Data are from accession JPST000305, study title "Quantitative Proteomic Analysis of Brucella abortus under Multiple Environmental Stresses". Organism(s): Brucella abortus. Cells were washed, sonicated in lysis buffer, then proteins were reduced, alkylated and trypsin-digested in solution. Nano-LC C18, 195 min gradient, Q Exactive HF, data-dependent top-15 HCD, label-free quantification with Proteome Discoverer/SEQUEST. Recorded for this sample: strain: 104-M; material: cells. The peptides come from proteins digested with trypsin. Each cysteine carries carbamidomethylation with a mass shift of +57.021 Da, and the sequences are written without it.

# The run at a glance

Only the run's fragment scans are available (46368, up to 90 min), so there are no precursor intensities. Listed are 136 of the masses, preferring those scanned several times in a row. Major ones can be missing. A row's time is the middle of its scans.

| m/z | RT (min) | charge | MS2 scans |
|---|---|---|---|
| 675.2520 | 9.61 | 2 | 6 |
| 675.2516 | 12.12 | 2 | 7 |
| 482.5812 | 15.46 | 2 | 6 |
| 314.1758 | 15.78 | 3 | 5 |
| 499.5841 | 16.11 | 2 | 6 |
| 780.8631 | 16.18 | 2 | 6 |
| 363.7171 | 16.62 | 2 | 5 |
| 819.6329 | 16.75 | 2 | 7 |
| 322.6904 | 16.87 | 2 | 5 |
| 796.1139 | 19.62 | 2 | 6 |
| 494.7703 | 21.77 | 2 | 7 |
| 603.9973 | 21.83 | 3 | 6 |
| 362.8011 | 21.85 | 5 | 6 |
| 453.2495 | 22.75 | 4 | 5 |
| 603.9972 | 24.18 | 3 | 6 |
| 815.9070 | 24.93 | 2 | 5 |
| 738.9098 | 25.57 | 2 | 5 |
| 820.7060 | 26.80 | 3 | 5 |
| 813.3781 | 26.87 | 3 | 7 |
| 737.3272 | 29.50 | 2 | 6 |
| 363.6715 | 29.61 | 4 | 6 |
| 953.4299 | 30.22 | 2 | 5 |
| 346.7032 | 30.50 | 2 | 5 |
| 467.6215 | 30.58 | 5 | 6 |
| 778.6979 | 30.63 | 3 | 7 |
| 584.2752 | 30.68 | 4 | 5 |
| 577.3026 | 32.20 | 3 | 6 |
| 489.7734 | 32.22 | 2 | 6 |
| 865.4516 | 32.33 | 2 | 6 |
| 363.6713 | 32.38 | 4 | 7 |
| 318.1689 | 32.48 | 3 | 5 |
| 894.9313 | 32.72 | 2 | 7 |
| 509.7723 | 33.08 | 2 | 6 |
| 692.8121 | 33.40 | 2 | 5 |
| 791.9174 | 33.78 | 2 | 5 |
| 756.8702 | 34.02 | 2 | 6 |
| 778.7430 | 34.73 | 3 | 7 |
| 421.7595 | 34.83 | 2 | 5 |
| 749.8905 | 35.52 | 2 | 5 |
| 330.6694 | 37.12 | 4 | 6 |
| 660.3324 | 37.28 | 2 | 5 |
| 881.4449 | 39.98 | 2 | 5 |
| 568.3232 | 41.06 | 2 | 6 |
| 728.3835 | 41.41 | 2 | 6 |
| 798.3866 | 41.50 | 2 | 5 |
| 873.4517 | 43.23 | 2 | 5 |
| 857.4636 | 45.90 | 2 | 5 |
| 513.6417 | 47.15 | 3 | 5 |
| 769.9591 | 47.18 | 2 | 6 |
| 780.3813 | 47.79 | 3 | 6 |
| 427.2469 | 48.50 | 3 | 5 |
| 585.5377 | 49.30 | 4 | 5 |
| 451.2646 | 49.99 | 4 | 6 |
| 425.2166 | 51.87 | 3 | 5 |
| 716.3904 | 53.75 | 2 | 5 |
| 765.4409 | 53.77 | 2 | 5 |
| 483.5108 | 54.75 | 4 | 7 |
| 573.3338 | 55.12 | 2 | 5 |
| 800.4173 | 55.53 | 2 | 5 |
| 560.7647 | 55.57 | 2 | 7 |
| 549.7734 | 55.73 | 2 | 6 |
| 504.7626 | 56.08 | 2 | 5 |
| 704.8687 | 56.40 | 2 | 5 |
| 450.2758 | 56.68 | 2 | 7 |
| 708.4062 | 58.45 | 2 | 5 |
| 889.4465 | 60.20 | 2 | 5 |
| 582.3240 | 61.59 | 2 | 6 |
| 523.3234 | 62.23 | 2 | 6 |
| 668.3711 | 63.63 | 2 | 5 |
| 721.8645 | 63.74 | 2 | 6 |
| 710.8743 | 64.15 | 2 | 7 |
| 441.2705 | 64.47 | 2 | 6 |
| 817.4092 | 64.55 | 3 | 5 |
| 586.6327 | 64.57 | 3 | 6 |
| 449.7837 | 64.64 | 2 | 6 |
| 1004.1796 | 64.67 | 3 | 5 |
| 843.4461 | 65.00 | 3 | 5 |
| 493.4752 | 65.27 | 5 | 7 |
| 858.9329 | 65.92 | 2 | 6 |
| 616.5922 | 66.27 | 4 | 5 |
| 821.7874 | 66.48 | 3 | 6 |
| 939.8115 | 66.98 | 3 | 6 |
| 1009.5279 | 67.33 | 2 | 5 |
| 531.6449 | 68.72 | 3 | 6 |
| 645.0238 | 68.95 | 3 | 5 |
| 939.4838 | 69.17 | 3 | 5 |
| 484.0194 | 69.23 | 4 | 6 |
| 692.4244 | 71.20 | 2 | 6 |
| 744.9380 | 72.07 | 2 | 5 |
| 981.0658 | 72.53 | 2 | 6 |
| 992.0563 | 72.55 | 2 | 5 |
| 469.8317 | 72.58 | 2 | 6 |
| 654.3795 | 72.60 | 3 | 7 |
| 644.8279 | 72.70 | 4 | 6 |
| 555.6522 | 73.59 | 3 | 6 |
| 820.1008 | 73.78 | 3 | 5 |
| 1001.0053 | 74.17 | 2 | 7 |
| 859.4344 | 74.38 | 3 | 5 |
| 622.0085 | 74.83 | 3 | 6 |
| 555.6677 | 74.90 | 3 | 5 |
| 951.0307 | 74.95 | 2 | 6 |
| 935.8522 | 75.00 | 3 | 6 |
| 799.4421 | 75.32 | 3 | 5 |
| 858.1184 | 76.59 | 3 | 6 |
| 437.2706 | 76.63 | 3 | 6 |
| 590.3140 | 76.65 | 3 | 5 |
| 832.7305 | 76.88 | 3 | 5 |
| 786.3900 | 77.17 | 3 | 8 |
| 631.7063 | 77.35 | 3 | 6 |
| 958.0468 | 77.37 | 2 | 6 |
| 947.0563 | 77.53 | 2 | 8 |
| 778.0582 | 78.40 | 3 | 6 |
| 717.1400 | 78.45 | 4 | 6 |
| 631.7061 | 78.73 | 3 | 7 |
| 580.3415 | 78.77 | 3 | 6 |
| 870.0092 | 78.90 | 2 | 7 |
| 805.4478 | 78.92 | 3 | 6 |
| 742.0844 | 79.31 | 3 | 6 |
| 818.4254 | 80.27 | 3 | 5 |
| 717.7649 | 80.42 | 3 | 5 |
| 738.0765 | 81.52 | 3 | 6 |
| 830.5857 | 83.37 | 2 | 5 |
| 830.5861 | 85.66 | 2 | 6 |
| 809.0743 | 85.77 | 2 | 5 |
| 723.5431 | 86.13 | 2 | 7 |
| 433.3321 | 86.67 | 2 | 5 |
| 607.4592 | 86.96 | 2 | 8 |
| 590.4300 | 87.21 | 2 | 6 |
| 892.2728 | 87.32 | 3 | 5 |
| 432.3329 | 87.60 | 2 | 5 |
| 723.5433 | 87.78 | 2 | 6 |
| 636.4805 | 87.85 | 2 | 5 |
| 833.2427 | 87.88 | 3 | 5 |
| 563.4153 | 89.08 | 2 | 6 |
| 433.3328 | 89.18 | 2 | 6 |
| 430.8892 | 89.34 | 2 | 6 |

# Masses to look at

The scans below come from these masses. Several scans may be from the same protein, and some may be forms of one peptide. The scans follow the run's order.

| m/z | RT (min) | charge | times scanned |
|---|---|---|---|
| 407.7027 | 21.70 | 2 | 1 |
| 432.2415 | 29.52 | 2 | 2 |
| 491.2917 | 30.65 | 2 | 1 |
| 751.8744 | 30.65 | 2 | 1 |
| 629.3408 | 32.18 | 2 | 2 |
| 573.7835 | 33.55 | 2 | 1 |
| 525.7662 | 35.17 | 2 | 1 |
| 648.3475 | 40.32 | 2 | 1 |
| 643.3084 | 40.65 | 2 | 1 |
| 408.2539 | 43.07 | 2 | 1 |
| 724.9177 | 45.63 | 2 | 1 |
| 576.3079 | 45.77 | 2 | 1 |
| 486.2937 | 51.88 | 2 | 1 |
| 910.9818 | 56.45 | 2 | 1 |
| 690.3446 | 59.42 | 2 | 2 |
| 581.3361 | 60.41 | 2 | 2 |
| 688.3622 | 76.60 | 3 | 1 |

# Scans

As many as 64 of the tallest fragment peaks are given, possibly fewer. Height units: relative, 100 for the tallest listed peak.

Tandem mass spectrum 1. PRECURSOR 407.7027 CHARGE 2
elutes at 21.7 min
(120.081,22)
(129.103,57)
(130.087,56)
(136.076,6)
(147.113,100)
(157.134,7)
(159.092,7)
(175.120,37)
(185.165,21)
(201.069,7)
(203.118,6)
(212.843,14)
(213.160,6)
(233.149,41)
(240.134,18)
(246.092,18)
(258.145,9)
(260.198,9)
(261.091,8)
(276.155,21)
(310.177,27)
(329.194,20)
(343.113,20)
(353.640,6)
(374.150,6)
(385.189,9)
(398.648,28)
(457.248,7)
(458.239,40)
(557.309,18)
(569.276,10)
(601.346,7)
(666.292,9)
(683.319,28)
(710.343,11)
Peaks accounted for: 175.120 [y1 +R], 329.194 [y3 +PG], 457.248 [y4 +Q], 683.319 [y6-NH3], 159.092 [immonium W]
Proposed sequence: NGWQPGR
Confidence in the match: uncertain, 40%
Alternatives: none

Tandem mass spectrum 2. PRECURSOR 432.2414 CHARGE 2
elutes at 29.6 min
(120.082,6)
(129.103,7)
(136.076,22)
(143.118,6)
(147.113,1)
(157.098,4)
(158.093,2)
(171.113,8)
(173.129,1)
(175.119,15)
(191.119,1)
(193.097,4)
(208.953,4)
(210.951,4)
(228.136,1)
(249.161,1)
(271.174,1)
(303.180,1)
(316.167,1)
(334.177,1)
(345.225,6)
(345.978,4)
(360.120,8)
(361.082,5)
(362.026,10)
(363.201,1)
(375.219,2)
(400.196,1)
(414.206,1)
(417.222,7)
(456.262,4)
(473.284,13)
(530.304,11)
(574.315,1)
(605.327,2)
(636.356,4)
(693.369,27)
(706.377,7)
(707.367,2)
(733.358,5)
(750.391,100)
Peaks accounted for: 175.119 [y1 +R], 345.225 [y3 +GL], 473.284 [y4 +Q], 693.369 [y6 +GY], 750.391 [y7 +G], 171.113 [b2 +IG], 228.136 [b3 +G], 158.093 [y1-NH3], 271.174 [y2-NH3], 456.262 [y4-NH3], 733.358 [y7-NH3], 143.118 [a2], 136.076 [immonium Y]
Proposed sequence: IGGYQGLR
Confidence in the match: secure, 99%
Alternatives: none

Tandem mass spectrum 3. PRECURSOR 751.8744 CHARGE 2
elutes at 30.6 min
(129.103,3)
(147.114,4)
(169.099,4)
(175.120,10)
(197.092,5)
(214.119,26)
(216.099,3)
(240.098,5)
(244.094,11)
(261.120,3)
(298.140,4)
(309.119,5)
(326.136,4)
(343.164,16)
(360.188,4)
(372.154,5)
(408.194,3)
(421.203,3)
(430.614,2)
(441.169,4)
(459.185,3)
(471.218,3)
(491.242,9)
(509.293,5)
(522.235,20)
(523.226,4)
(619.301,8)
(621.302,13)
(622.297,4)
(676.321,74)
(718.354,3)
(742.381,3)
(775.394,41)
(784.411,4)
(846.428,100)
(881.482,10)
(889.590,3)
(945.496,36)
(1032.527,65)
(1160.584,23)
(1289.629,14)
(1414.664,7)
Peaks accounted for: 175.120 [y1 +R], 491.242 [y4 +NMA], 619.301 [y5 +Q], 676.321 [y6 +G], 775.394 [y7 +V], 846.428 [y8 +A], 945.496 [y9 +V], 1032.527 [y10 +S], 1160.584 [y11 +Q], 1289.629 [y12 +E], 214.119 [b2 +VN], 343.164 [b3 +E], 471.218 [b4 +Q], 197.092 [b2-NH3], 326.136 [b3-NH3], 216.099 [int QS], 244.094 [int NE], 372.154 [int NEQ], 459.185 [int NEQS]
Proposed sequence: VNEQSVAVGQNMAR
Confidence in the match: secure, 99%
Alternatives: none

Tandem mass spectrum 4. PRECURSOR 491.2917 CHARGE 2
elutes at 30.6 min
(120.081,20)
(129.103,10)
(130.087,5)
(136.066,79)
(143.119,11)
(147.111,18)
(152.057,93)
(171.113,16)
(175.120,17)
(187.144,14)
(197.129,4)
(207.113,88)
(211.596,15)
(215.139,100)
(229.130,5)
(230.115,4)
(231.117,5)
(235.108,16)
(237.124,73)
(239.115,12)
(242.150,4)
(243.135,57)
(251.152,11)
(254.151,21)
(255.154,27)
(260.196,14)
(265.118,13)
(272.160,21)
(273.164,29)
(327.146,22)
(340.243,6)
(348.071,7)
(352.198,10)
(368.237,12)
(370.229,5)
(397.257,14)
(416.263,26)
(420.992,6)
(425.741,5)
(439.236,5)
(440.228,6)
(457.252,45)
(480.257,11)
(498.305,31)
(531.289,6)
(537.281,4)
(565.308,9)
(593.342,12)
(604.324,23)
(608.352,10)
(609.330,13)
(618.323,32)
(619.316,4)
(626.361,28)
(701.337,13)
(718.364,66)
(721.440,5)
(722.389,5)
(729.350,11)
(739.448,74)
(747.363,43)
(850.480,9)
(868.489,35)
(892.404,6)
Peaks accounted for: 147.111 [y1 +K], 260.196 [y2 +L], 397.257 [y3 +H], 498.305 [y4 +T], 626.361 [y5 +Q], 739.448 [y6 +L], 370.229 [y6²⁺], 868.489 [y7 +E], 243.135 [b2 +LE], 722.389 [b6], 129.103 [y1-H2O], 130.087 [y1-NH3], 608.352 [y5-H2O], 609.330 [y5-NH3], 721.440 [y6-H2O], 850.480 [y7-H2O], 425.741 [y7-H2O²⁺], 215.139 [a2], 352.198 [int THL], 480.257 [int LQTH]
Proposed sequence: LELQTHLK
Confidence in the match: secure, 99%
Alternatives: none
Apparently also in the isolation window: SFESDGLAR [z=2] - 175.120 [y1], 235.108 [b2], 416.263 [y4], 531.289 [y5], 618.323 [y6], 747.363 [y7]

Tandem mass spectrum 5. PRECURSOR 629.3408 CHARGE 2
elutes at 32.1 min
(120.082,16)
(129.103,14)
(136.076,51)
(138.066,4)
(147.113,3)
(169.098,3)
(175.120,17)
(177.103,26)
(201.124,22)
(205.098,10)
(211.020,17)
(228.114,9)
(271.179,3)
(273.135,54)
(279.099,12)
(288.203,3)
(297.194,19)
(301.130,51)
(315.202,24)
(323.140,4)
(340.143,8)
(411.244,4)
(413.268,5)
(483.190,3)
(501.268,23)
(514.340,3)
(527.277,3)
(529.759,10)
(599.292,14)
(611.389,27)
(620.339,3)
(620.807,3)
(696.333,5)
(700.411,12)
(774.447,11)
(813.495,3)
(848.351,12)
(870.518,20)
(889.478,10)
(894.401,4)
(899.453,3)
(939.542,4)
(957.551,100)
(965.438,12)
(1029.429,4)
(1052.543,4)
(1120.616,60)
Peaks accounted for: 175.120 [y1 +R], 700.411 [y6], 813.495 [y7 +I], 870.518 [y8 +G], 957.551 [y9 +S], 1120.616 [y10 +Y], 301.130 [b2 +HY], 939.542 [y9-H2O], 273.135 [a2], 620.339 [prec-H2O²⁺], 136.076 [immonium Y]
Proposed sequence: HYSGINQVIAR
Confidence in the match: secure, 98%
Alternatives: none
Apparently also in the isolation window: GFYDYPAKPAK [z=2] - 147.113 [y1], 205.098 [b2], 315.202 [y3], 483.190 [b4], 611.389 [y6], 889.478 [y8], 1052.543 [y9]

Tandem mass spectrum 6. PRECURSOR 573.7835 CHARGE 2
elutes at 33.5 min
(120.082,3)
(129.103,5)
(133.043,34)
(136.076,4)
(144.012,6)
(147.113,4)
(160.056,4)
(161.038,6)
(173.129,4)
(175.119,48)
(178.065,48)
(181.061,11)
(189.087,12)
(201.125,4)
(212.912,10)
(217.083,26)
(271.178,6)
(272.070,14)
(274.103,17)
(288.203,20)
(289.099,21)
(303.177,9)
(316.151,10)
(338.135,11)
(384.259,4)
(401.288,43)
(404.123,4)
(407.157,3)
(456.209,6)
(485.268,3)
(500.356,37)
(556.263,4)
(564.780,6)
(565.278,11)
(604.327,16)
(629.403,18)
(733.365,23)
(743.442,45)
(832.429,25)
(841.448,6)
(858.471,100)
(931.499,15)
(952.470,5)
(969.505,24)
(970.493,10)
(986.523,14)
Peaks accounted for: 175.119 [y1 +R], 288.203 [y2 +L], 401.288 [y3 +L], 500.356 [y4 +V], 629.403 [y5 +E], 743.442 [y6 +N], 858.471 [y7 +D], 986.523 [y8 +Q], 289.099 [b2 +CQ], 404.123 [b3 +D], 271.178 [y2-NH3], 384.259 [y3-NH3], 841.448 [y7-NH3], 969.505 [y8-NH3], 272.070 [b2-NH3], 133.043 [a1], 564.780 [prec-H2O²⁺]
Proposed sequence: CQDNEVLLR
Confidence in the match: secure, 99%
Alternatives: none
Apparently also in the isolation window: SEVVEGCIVR [z=2] - 217.083 [b2], 316.151 [b3], 604.327 [y5], 733.365 [y6], 931.499 [y8]

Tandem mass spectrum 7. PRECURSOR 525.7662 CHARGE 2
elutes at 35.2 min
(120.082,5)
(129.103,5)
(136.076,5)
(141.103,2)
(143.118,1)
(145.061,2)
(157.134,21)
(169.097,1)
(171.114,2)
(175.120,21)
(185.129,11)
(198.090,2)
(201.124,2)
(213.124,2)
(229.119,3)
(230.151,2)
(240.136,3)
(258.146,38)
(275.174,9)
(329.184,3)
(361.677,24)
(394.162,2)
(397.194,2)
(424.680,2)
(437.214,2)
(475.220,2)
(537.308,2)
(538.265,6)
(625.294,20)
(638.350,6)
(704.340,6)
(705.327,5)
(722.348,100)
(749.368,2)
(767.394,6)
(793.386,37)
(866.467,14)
Peaks accounted for: 175.120 [y1 +R], 437.214 [y3 +FD], 538.265 [y4 +T], 625.294 [y5 +S], 722.348 [y6 +P], 361.677 [y6²⁺], 793.386 [y7 +A], 397.194 [y7²⁺], 145.061 [b2 +SG], 258.146 [b3 +I], 329.184 [b4 +A], 704.340 [y6-H2O], 705.327 [y6-NH3], 240.136 [b3-H2O], 230.151 [a3], 141.103 [int AP-CO], 143.118 [int GI-CO], 157.134 [int IA-CO], 169.097 [int AP], 171.114 [int GI], 185.129 [int IA], 120.082 [immonium F]
Proposed sequence: SGIAPSTFDR
Confidence in the match: secure, 99%
Alternatives: none

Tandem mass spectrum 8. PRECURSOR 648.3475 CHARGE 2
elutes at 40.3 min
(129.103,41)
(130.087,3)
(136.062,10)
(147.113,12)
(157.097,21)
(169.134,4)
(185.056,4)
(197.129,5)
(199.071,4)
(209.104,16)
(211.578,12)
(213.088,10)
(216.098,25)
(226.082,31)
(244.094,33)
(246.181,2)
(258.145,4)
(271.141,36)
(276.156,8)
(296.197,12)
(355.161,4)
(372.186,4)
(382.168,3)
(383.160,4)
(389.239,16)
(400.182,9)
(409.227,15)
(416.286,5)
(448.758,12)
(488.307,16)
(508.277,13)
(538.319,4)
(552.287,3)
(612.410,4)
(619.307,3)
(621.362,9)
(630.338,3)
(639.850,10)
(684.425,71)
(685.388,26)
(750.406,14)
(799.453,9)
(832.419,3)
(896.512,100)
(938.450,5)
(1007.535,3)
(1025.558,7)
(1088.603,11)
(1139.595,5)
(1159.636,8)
Peaks accounted for: 147.113 [y1 +K], 276.156 [y2 +E], 389.239 [y3 +L], 488.307 [y4 +V], 684.425 [y6 +PV], 799.453 [y7 +D], 896.512 [y8 +P], 448.758 [y8²⁺], 1025.558 [y9 +E], 1139.595 [y10 +N], 157.097 [b2 +GV], 271.141 [b3 +N], 400.182 [b4 +E], 130.087 [y1-NH3], 258.145 [y2-H2O], 1007.535 [y9-H2O], 382.168 [b4-H2O], 383.160 [b4-NH3], 129.103 [a2], 372.186 [a4], 169.134 [int PV-CO], 197.129 [int PV], 213.088 [int PD], 216.098 [int NE-CO], 226.082 [int NE-H2O], 244.094 [int NE], 296.197 [int PVV], 508.277 [int PDPVV], 621.362 [int PDPVVL]
Proposed sequence: GVNEPDPVVLEK
Confidence in the match: secure, 99%
Alternatives: none

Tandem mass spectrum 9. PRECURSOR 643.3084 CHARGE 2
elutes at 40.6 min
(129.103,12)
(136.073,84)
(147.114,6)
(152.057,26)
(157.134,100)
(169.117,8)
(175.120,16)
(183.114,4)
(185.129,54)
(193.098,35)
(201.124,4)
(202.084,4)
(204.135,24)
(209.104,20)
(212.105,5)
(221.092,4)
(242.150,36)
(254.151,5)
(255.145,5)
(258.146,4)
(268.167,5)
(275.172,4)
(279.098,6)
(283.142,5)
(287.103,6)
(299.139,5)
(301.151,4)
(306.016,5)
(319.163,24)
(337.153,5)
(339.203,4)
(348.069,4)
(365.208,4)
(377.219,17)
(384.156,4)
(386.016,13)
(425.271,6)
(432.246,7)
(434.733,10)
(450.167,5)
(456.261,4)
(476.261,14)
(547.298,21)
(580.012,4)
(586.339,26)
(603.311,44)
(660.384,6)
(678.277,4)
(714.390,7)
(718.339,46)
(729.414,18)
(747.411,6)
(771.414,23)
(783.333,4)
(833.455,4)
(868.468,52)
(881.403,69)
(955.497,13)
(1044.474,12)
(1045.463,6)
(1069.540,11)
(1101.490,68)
Peaks accounted for: 147.114 [y1 +K], 204.135 [y2 +G], 319.163 [y3 +D], 432.246 [y4 +I], 603.311 [y6 +GN], 718.339 [y7 +D], 881.403 [y8 +Y], 1044.474 [y9 +Y], 1101.490 [y10 +G], 185.129 [b2 +AL], 242.150 [b3 +G], 129.103 [y1-H2O], 301.151 [y3-H2O], 157.134 [a2], 193.098 [int GY-CO], 221.092 [int GY], 279.098 [int YD], 384.156 [int GYY]
Proposed sequence: ALGYYDGNIDGK
Confidence in the match: secure, 99%
Alternatives: none
Apparently also in the isolation window: HAPAVAISINSPGGAPVQSR [z=3] - 175.120 [y1], 209.104 [b2], 476.261 [b5], 547.298 [b6], 660.384 [b7], 714.390 [y7], 771.414 [y8], 868.468 [y9], 955.497 [y10], 1069.540 [y11]

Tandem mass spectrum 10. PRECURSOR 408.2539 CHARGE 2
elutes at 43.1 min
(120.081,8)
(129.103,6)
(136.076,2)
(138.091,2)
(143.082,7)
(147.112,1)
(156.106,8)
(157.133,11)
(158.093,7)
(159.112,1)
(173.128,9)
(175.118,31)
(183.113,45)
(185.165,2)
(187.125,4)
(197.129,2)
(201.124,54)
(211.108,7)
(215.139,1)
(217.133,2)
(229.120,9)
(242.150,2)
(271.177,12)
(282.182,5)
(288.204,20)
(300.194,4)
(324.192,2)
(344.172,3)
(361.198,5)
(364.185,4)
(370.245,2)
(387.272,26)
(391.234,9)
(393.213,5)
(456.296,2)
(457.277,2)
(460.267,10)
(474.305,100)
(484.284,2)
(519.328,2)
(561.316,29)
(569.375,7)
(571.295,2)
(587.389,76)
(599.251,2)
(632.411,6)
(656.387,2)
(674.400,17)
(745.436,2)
Peaks accounted for: 175.118 [y1 +R], 288.204 [y2 +L], 387.272 [y3 +V], 474.305 [y4 +S], 587.389 [y5 +L], 229.120 [b2 +EV], 158.093 [y1-NH3], 271.177 [y2-NH3], 370.245 [y3-NH3], 456.296 [y4-H2O], 457.277 [y4-NH3], 569.375 [y5-H2O], 211.108 [b2-H2O], 324.192 [b3-H2O], 201.124 [a2], 282.182 [int VLS-H2O], 300.194 [int VLS]
Proposed sequence: EVLSVLR
Confidence in the match: secure, 99%
Alternatives: none
Apparently also in the isolation window: AALTVWR [z=2] - 143.082 [b2], 361.198 [y2], 460.267 [y3], 561.316 [y4], 674.400 [y5], 745.436 [y6]

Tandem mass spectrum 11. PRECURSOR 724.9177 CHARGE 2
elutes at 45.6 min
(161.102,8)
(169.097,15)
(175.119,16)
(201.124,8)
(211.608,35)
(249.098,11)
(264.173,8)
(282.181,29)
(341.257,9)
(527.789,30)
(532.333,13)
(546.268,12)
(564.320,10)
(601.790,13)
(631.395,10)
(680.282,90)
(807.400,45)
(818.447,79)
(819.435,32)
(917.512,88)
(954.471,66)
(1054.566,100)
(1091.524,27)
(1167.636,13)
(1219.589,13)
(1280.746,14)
Peaks accounted for: 175.119 [y1 +R], 818.447 [y7], 917.512 [y8 +V], 1054.566 [y9 +H], 527.789 [y9²⁺], 1167.636 [y10 +L], 1280.746 [y11 +L], 169.097 [b2 +AP], 282.181 [b3 +L], 532.333 [b5 +LH], 631.395 [b6 +V], 264.173 [b3-H2O], 201.124 [int SL]
Proposed sequence: APLLHVSVQESLR
Confidence in the match: secure, 99%
Alternatives: none
Apparently also in the isolation window: VEQHFNELFER [z=2] - 564.320 [y4], 807.400 [y6], 954.471 [y7], 1219.589 [y9]

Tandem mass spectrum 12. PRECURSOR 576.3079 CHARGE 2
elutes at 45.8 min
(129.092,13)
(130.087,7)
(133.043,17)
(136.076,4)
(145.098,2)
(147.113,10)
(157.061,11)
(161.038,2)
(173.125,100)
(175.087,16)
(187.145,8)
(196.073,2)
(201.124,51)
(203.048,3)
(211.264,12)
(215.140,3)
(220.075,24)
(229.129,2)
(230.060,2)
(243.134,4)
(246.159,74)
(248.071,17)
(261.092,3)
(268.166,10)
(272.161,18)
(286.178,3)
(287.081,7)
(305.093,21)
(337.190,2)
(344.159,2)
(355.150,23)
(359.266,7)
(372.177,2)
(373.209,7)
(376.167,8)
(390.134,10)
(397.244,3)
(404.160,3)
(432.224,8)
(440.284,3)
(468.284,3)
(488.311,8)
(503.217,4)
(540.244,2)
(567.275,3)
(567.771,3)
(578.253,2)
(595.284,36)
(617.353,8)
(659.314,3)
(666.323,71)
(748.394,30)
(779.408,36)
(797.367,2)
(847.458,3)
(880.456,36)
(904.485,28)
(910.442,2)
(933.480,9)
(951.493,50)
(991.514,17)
Peaks accounted for: 246.159 [y2 +AR], 432.224 [y4 +AD], 595.284 [y5 +Y], 666.323 [y6 +A], 779.408 [y7 +L], 880.456 [y8 +T], 951.493 [y9 +A], 201.124 [b2 +SL], 272.161 [b3 +A], 373.209 [b4 +T], 229.129 [y2-NH3], 344.159 [y3-NH3], 578.253 [y5-NH3], 933.480 [y9-H2O], 468.284 [b5-H2O], 187.145 [int TL-CO], 215.140 [int TL], 268.166 [int LAT-H2O], 286.178 [int LAT], 136.076 [immonium Y]
Proposed sequence: SLATLAYADAR
Confidence in the match: secure, 99%
Alternatives: none

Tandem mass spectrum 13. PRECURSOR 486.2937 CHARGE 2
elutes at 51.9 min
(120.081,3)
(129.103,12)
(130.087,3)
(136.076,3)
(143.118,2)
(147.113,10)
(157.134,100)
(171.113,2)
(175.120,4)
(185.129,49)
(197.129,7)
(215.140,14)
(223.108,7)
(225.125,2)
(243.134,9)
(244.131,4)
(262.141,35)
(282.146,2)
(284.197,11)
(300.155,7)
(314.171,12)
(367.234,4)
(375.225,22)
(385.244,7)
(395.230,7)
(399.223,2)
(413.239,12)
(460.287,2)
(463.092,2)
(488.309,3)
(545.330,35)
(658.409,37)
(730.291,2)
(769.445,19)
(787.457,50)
Peaks accounted for: 147.113 [y1 +K], 262.141 [y2 +D], 375.225 [y3 +I], 488.309 [y4 +L], 545.330 [y5 +G], 658.409 [y6 +I], 787.457 [y7 +E], 185.129 [b2 +AL], 314.171 [b3 +E], 129.103 [y1-H2O], 130.087 [y1-NH3], 244.131 [y2-H2O], 769.445 [y7-H2O], 157.134 [a2], 143.118 [int IG-CO], 171.113 [int IG], 215.140 [int LE-CO], 225.125 [int LE-H2O], 243.134 [int LE], 282.146 [int EIG-H2O], 284.197 [int IGL], 300.155 [int EIG], 399.223 [int GLID], 413.239 [int LEIG]
Proposed sequence: ALEIGLIDK
Confidence in the match: secure, 99%
Alternatives: none

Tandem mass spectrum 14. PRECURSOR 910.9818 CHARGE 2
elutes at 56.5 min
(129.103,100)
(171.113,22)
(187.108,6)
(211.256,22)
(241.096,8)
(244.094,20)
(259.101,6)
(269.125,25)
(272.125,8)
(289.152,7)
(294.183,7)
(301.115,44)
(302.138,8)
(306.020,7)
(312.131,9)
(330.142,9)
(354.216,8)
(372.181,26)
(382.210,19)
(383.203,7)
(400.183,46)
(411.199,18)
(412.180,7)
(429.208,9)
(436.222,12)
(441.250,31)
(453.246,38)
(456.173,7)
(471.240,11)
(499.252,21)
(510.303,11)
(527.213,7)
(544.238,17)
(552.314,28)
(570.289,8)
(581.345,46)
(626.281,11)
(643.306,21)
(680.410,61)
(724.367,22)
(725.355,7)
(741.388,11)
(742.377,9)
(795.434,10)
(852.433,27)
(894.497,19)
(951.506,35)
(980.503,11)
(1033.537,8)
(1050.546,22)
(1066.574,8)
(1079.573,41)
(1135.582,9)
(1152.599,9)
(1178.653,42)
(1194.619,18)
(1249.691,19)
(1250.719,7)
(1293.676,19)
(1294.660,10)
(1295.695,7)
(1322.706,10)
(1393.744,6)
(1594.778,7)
Peaks accounted for: nothing assigned
Proposed sequence: unidentified

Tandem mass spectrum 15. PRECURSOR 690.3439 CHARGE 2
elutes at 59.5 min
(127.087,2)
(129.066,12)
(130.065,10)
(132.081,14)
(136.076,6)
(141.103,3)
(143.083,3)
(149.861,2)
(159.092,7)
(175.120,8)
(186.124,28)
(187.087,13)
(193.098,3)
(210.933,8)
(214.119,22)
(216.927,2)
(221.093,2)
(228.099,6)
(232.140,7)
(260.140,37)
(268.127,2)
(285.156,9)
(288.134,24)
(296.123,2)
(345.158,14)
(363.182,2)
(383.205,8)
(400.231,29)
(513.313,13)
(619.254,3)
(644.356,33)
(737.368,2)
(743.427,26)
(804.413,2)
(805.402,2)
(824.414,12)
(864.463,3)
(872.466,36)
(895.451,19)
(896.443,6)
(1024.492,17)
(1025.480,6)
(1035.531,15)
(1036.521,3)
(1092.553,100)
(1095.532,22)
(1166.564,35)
Peaks accounted for: 175.120 [y1 +R], 232.140 [y2 +G], 400.231 [y4 +PA], 513.313 [y5 +L], 644.356 [y6 +M], 743.427 [y7 +V], 872.466 [y8 +E], 1035.531 [y9 +Y], 1092.553 [y10 +G], 288.134 [b2 +TW], 345.158 [b3 +G], 383.205 [y4-NH3], 619.254 [b5-H2O], 260.140 [a2], 129.066 [int AG], 193.098 [int GY-CO], 221.093 [int GY], 136.076 [immonium Y], 159.092 [immonium W]
Proposed sequence: TWGYEVMLPAGR
Confidence in the match: secure, 99%
Alternatives: none

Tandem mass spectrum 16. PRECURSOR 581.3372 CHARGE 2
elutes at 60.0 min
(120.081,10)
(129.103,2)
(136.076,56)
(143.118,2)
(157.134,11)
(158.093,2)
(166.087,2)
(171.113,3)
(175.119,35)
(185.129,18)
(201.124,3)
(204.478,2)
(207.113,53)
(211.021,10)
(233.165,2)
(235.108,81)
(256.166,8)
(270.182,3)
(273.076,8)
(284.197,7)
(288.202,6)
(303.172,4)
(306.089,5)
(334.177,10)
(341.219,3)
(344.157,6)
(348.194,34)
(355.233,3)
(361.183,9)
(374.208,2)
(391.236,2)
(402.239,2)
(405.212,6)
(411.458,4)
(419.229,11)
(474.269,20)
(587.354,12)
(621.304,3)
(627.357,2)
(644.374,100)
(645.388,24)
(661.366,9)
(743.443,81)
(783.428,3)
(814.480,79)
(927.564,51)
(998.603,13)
Peaks accounted for: 175.119 [y1 +R], 361.183 [y3 +AD], 474.269 [y4 +L], 587.354 [y5 +L], 644.374 [y6 +G], 743.443 [y7 +V], 814.480 [y8 +A], 927.564 [y9 +L], 998.603 [y10 +A], 235.108 [b2 +YA], 348.194 [b3 +L], 419.229 [b4 +A], 158.093 [y1-NH3], 344.157 [y3-NH3], 207.113 [a2], 391.236 [a4], 143.118 [int AV-CO], 157.134 [int AL-CO], 171.113 [int AV], 185.129 [int AL], 256.166 [int ALA], 270.182 [int VGL], 284.197 [int LAV], 341.219 [int LAVG], 355.233 [int ALAV], 136.076 [immonium Y]
Proposed sequence: YALAVGLLADR
Confidence in the match: secure, 99%
Alternatives: none

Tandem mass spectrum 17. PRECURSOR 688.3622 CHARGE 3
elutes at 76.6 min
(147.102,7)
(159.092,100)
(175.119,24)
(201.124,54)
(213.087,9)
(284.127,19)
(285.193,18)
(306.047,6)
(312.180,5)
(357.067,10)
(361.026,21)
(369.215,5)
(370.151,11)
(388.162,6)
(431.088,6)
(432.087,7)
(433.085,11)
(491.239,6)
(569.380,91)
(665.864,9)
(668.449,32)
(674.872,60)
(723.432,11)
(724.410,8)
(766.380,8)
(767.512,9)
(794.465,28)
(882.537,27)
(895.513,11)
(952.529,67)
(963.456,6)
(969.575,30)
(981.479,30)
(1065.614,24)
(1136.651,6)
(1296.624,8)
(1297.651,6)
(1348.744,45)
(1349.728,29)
Peaks accounted for: 175.119 [y1 +R], 312.180 [y2 +H], 723.432 [y6], 794.465 [y7 +A], 895.513 [y8 +T], 952.529 [y9 +G], 1065.614 [y10 +L], 1136.651 [y11 +A], 1348.744 [y13 +PD], 674.872 [y13²⁺], 724.410 [y14²⁺ +V], 665.864 [y13-H2O²⁺], 201.124 [a2], 213.087 [int PD], 284.127 [int PDA], 370.151 [int WNS-H2O], 388.162 [int WNS], 159.092 [immonium W]
Proposed sequence: DIWNSVPDALGTAANLLHR
Confidence in the match: secure, 99%
Alternatives: none
Apparently also in the isolation window: LTWHDISQISDVVPLLAR [z=3] - 569.380 [y5], 668.449 [y6], 767.512 [y7], 882.537 [y8], 969.575 [y9], 981.479 [b8], 1296.624 [b11]

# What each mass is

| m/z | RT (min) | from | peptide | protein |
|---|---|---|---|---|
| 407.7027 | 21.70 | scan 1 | NGWQPGR (only a guess) | Hypothetical transglycosylase (Q57A13), if the peptide is right |
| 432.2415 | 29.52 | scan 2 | IGGYQGLR | Hypothetical transglycosylase (Q57A13) |
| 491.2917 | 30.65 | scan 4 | LELQTHLK | Hypothetical transglycosylase (Q57A13) |
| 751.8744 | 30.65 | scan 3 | VNEQSVAVGQNMAR | Hypothetical transglycosylase (Q57A13) |
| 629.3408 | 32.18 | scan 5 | HYSGINQVIAR | Transcriptional regulator, GntR family (Q577J9) |
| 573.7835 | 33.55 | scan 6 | CQDNEVLLR | Transcriptional regulator, GntR family (Q577J9) |
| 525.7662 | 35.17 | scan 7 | SGIAPSTFDR | Hypothetical transglycosylase (Q57A13) |
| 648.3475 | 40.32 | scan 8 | GVNEPDPVVLEK | Hypothetical transglycosylase (Q57A13) |
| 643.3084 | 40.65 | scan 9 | ALGYYDGNIDGK | Hypothetical transglycosylase (Q57A13) |
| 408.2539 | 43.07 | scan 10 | EVLSVLR | Hypothetical transglycosylase (Q57A13) |
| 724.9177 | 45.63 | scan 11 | APLLHVSVQESLR | Transcriptional regulator, GntR family (Q577J9) |
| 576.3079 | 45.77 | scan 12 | SLATLAYADAR | Hypothetical transglycosylase (Q57A13) |
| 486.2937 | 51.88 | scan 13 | ALEIGLIDK | Transcriptional regulator, GntR family (Q577J9) |
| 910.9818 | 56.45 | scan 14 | not assigned | - |
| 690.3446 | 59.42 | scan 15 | TWGYEVMLPAGR | Hypothetical transglycosylase (Q57A13) |
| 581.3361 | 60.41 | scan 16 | YALAVGLLADR | Hypothetical transglycosylase (Q57A13) |
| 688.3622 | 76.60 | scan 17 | DIWNSVPDALGTAANLLHR | Hypothetical transglycosylase (Q57A13) |

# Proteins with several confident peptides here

- Scans 2, 3, 4, 7, 8, 9, 10, 12, 15, 16 and 17: 11 peptides of Hypothetical transglycosylase (BruAb2_0070, Q57A13). These scans cover residues 54-63, 67-78, 97-110, 156-166, 224-242, 250-261, 324-342, 358-377 and 404-410 of its 412 residues. Scan 1 may belong here too.
- Scans 5, 6, 11 and 13: 4 peptides of Transcriptional regulator, GntR family (BruAb2_0791, Q577J9). These scans cover residues 11-23, 109-117, 161-169 and 221-231 of its 242 residues.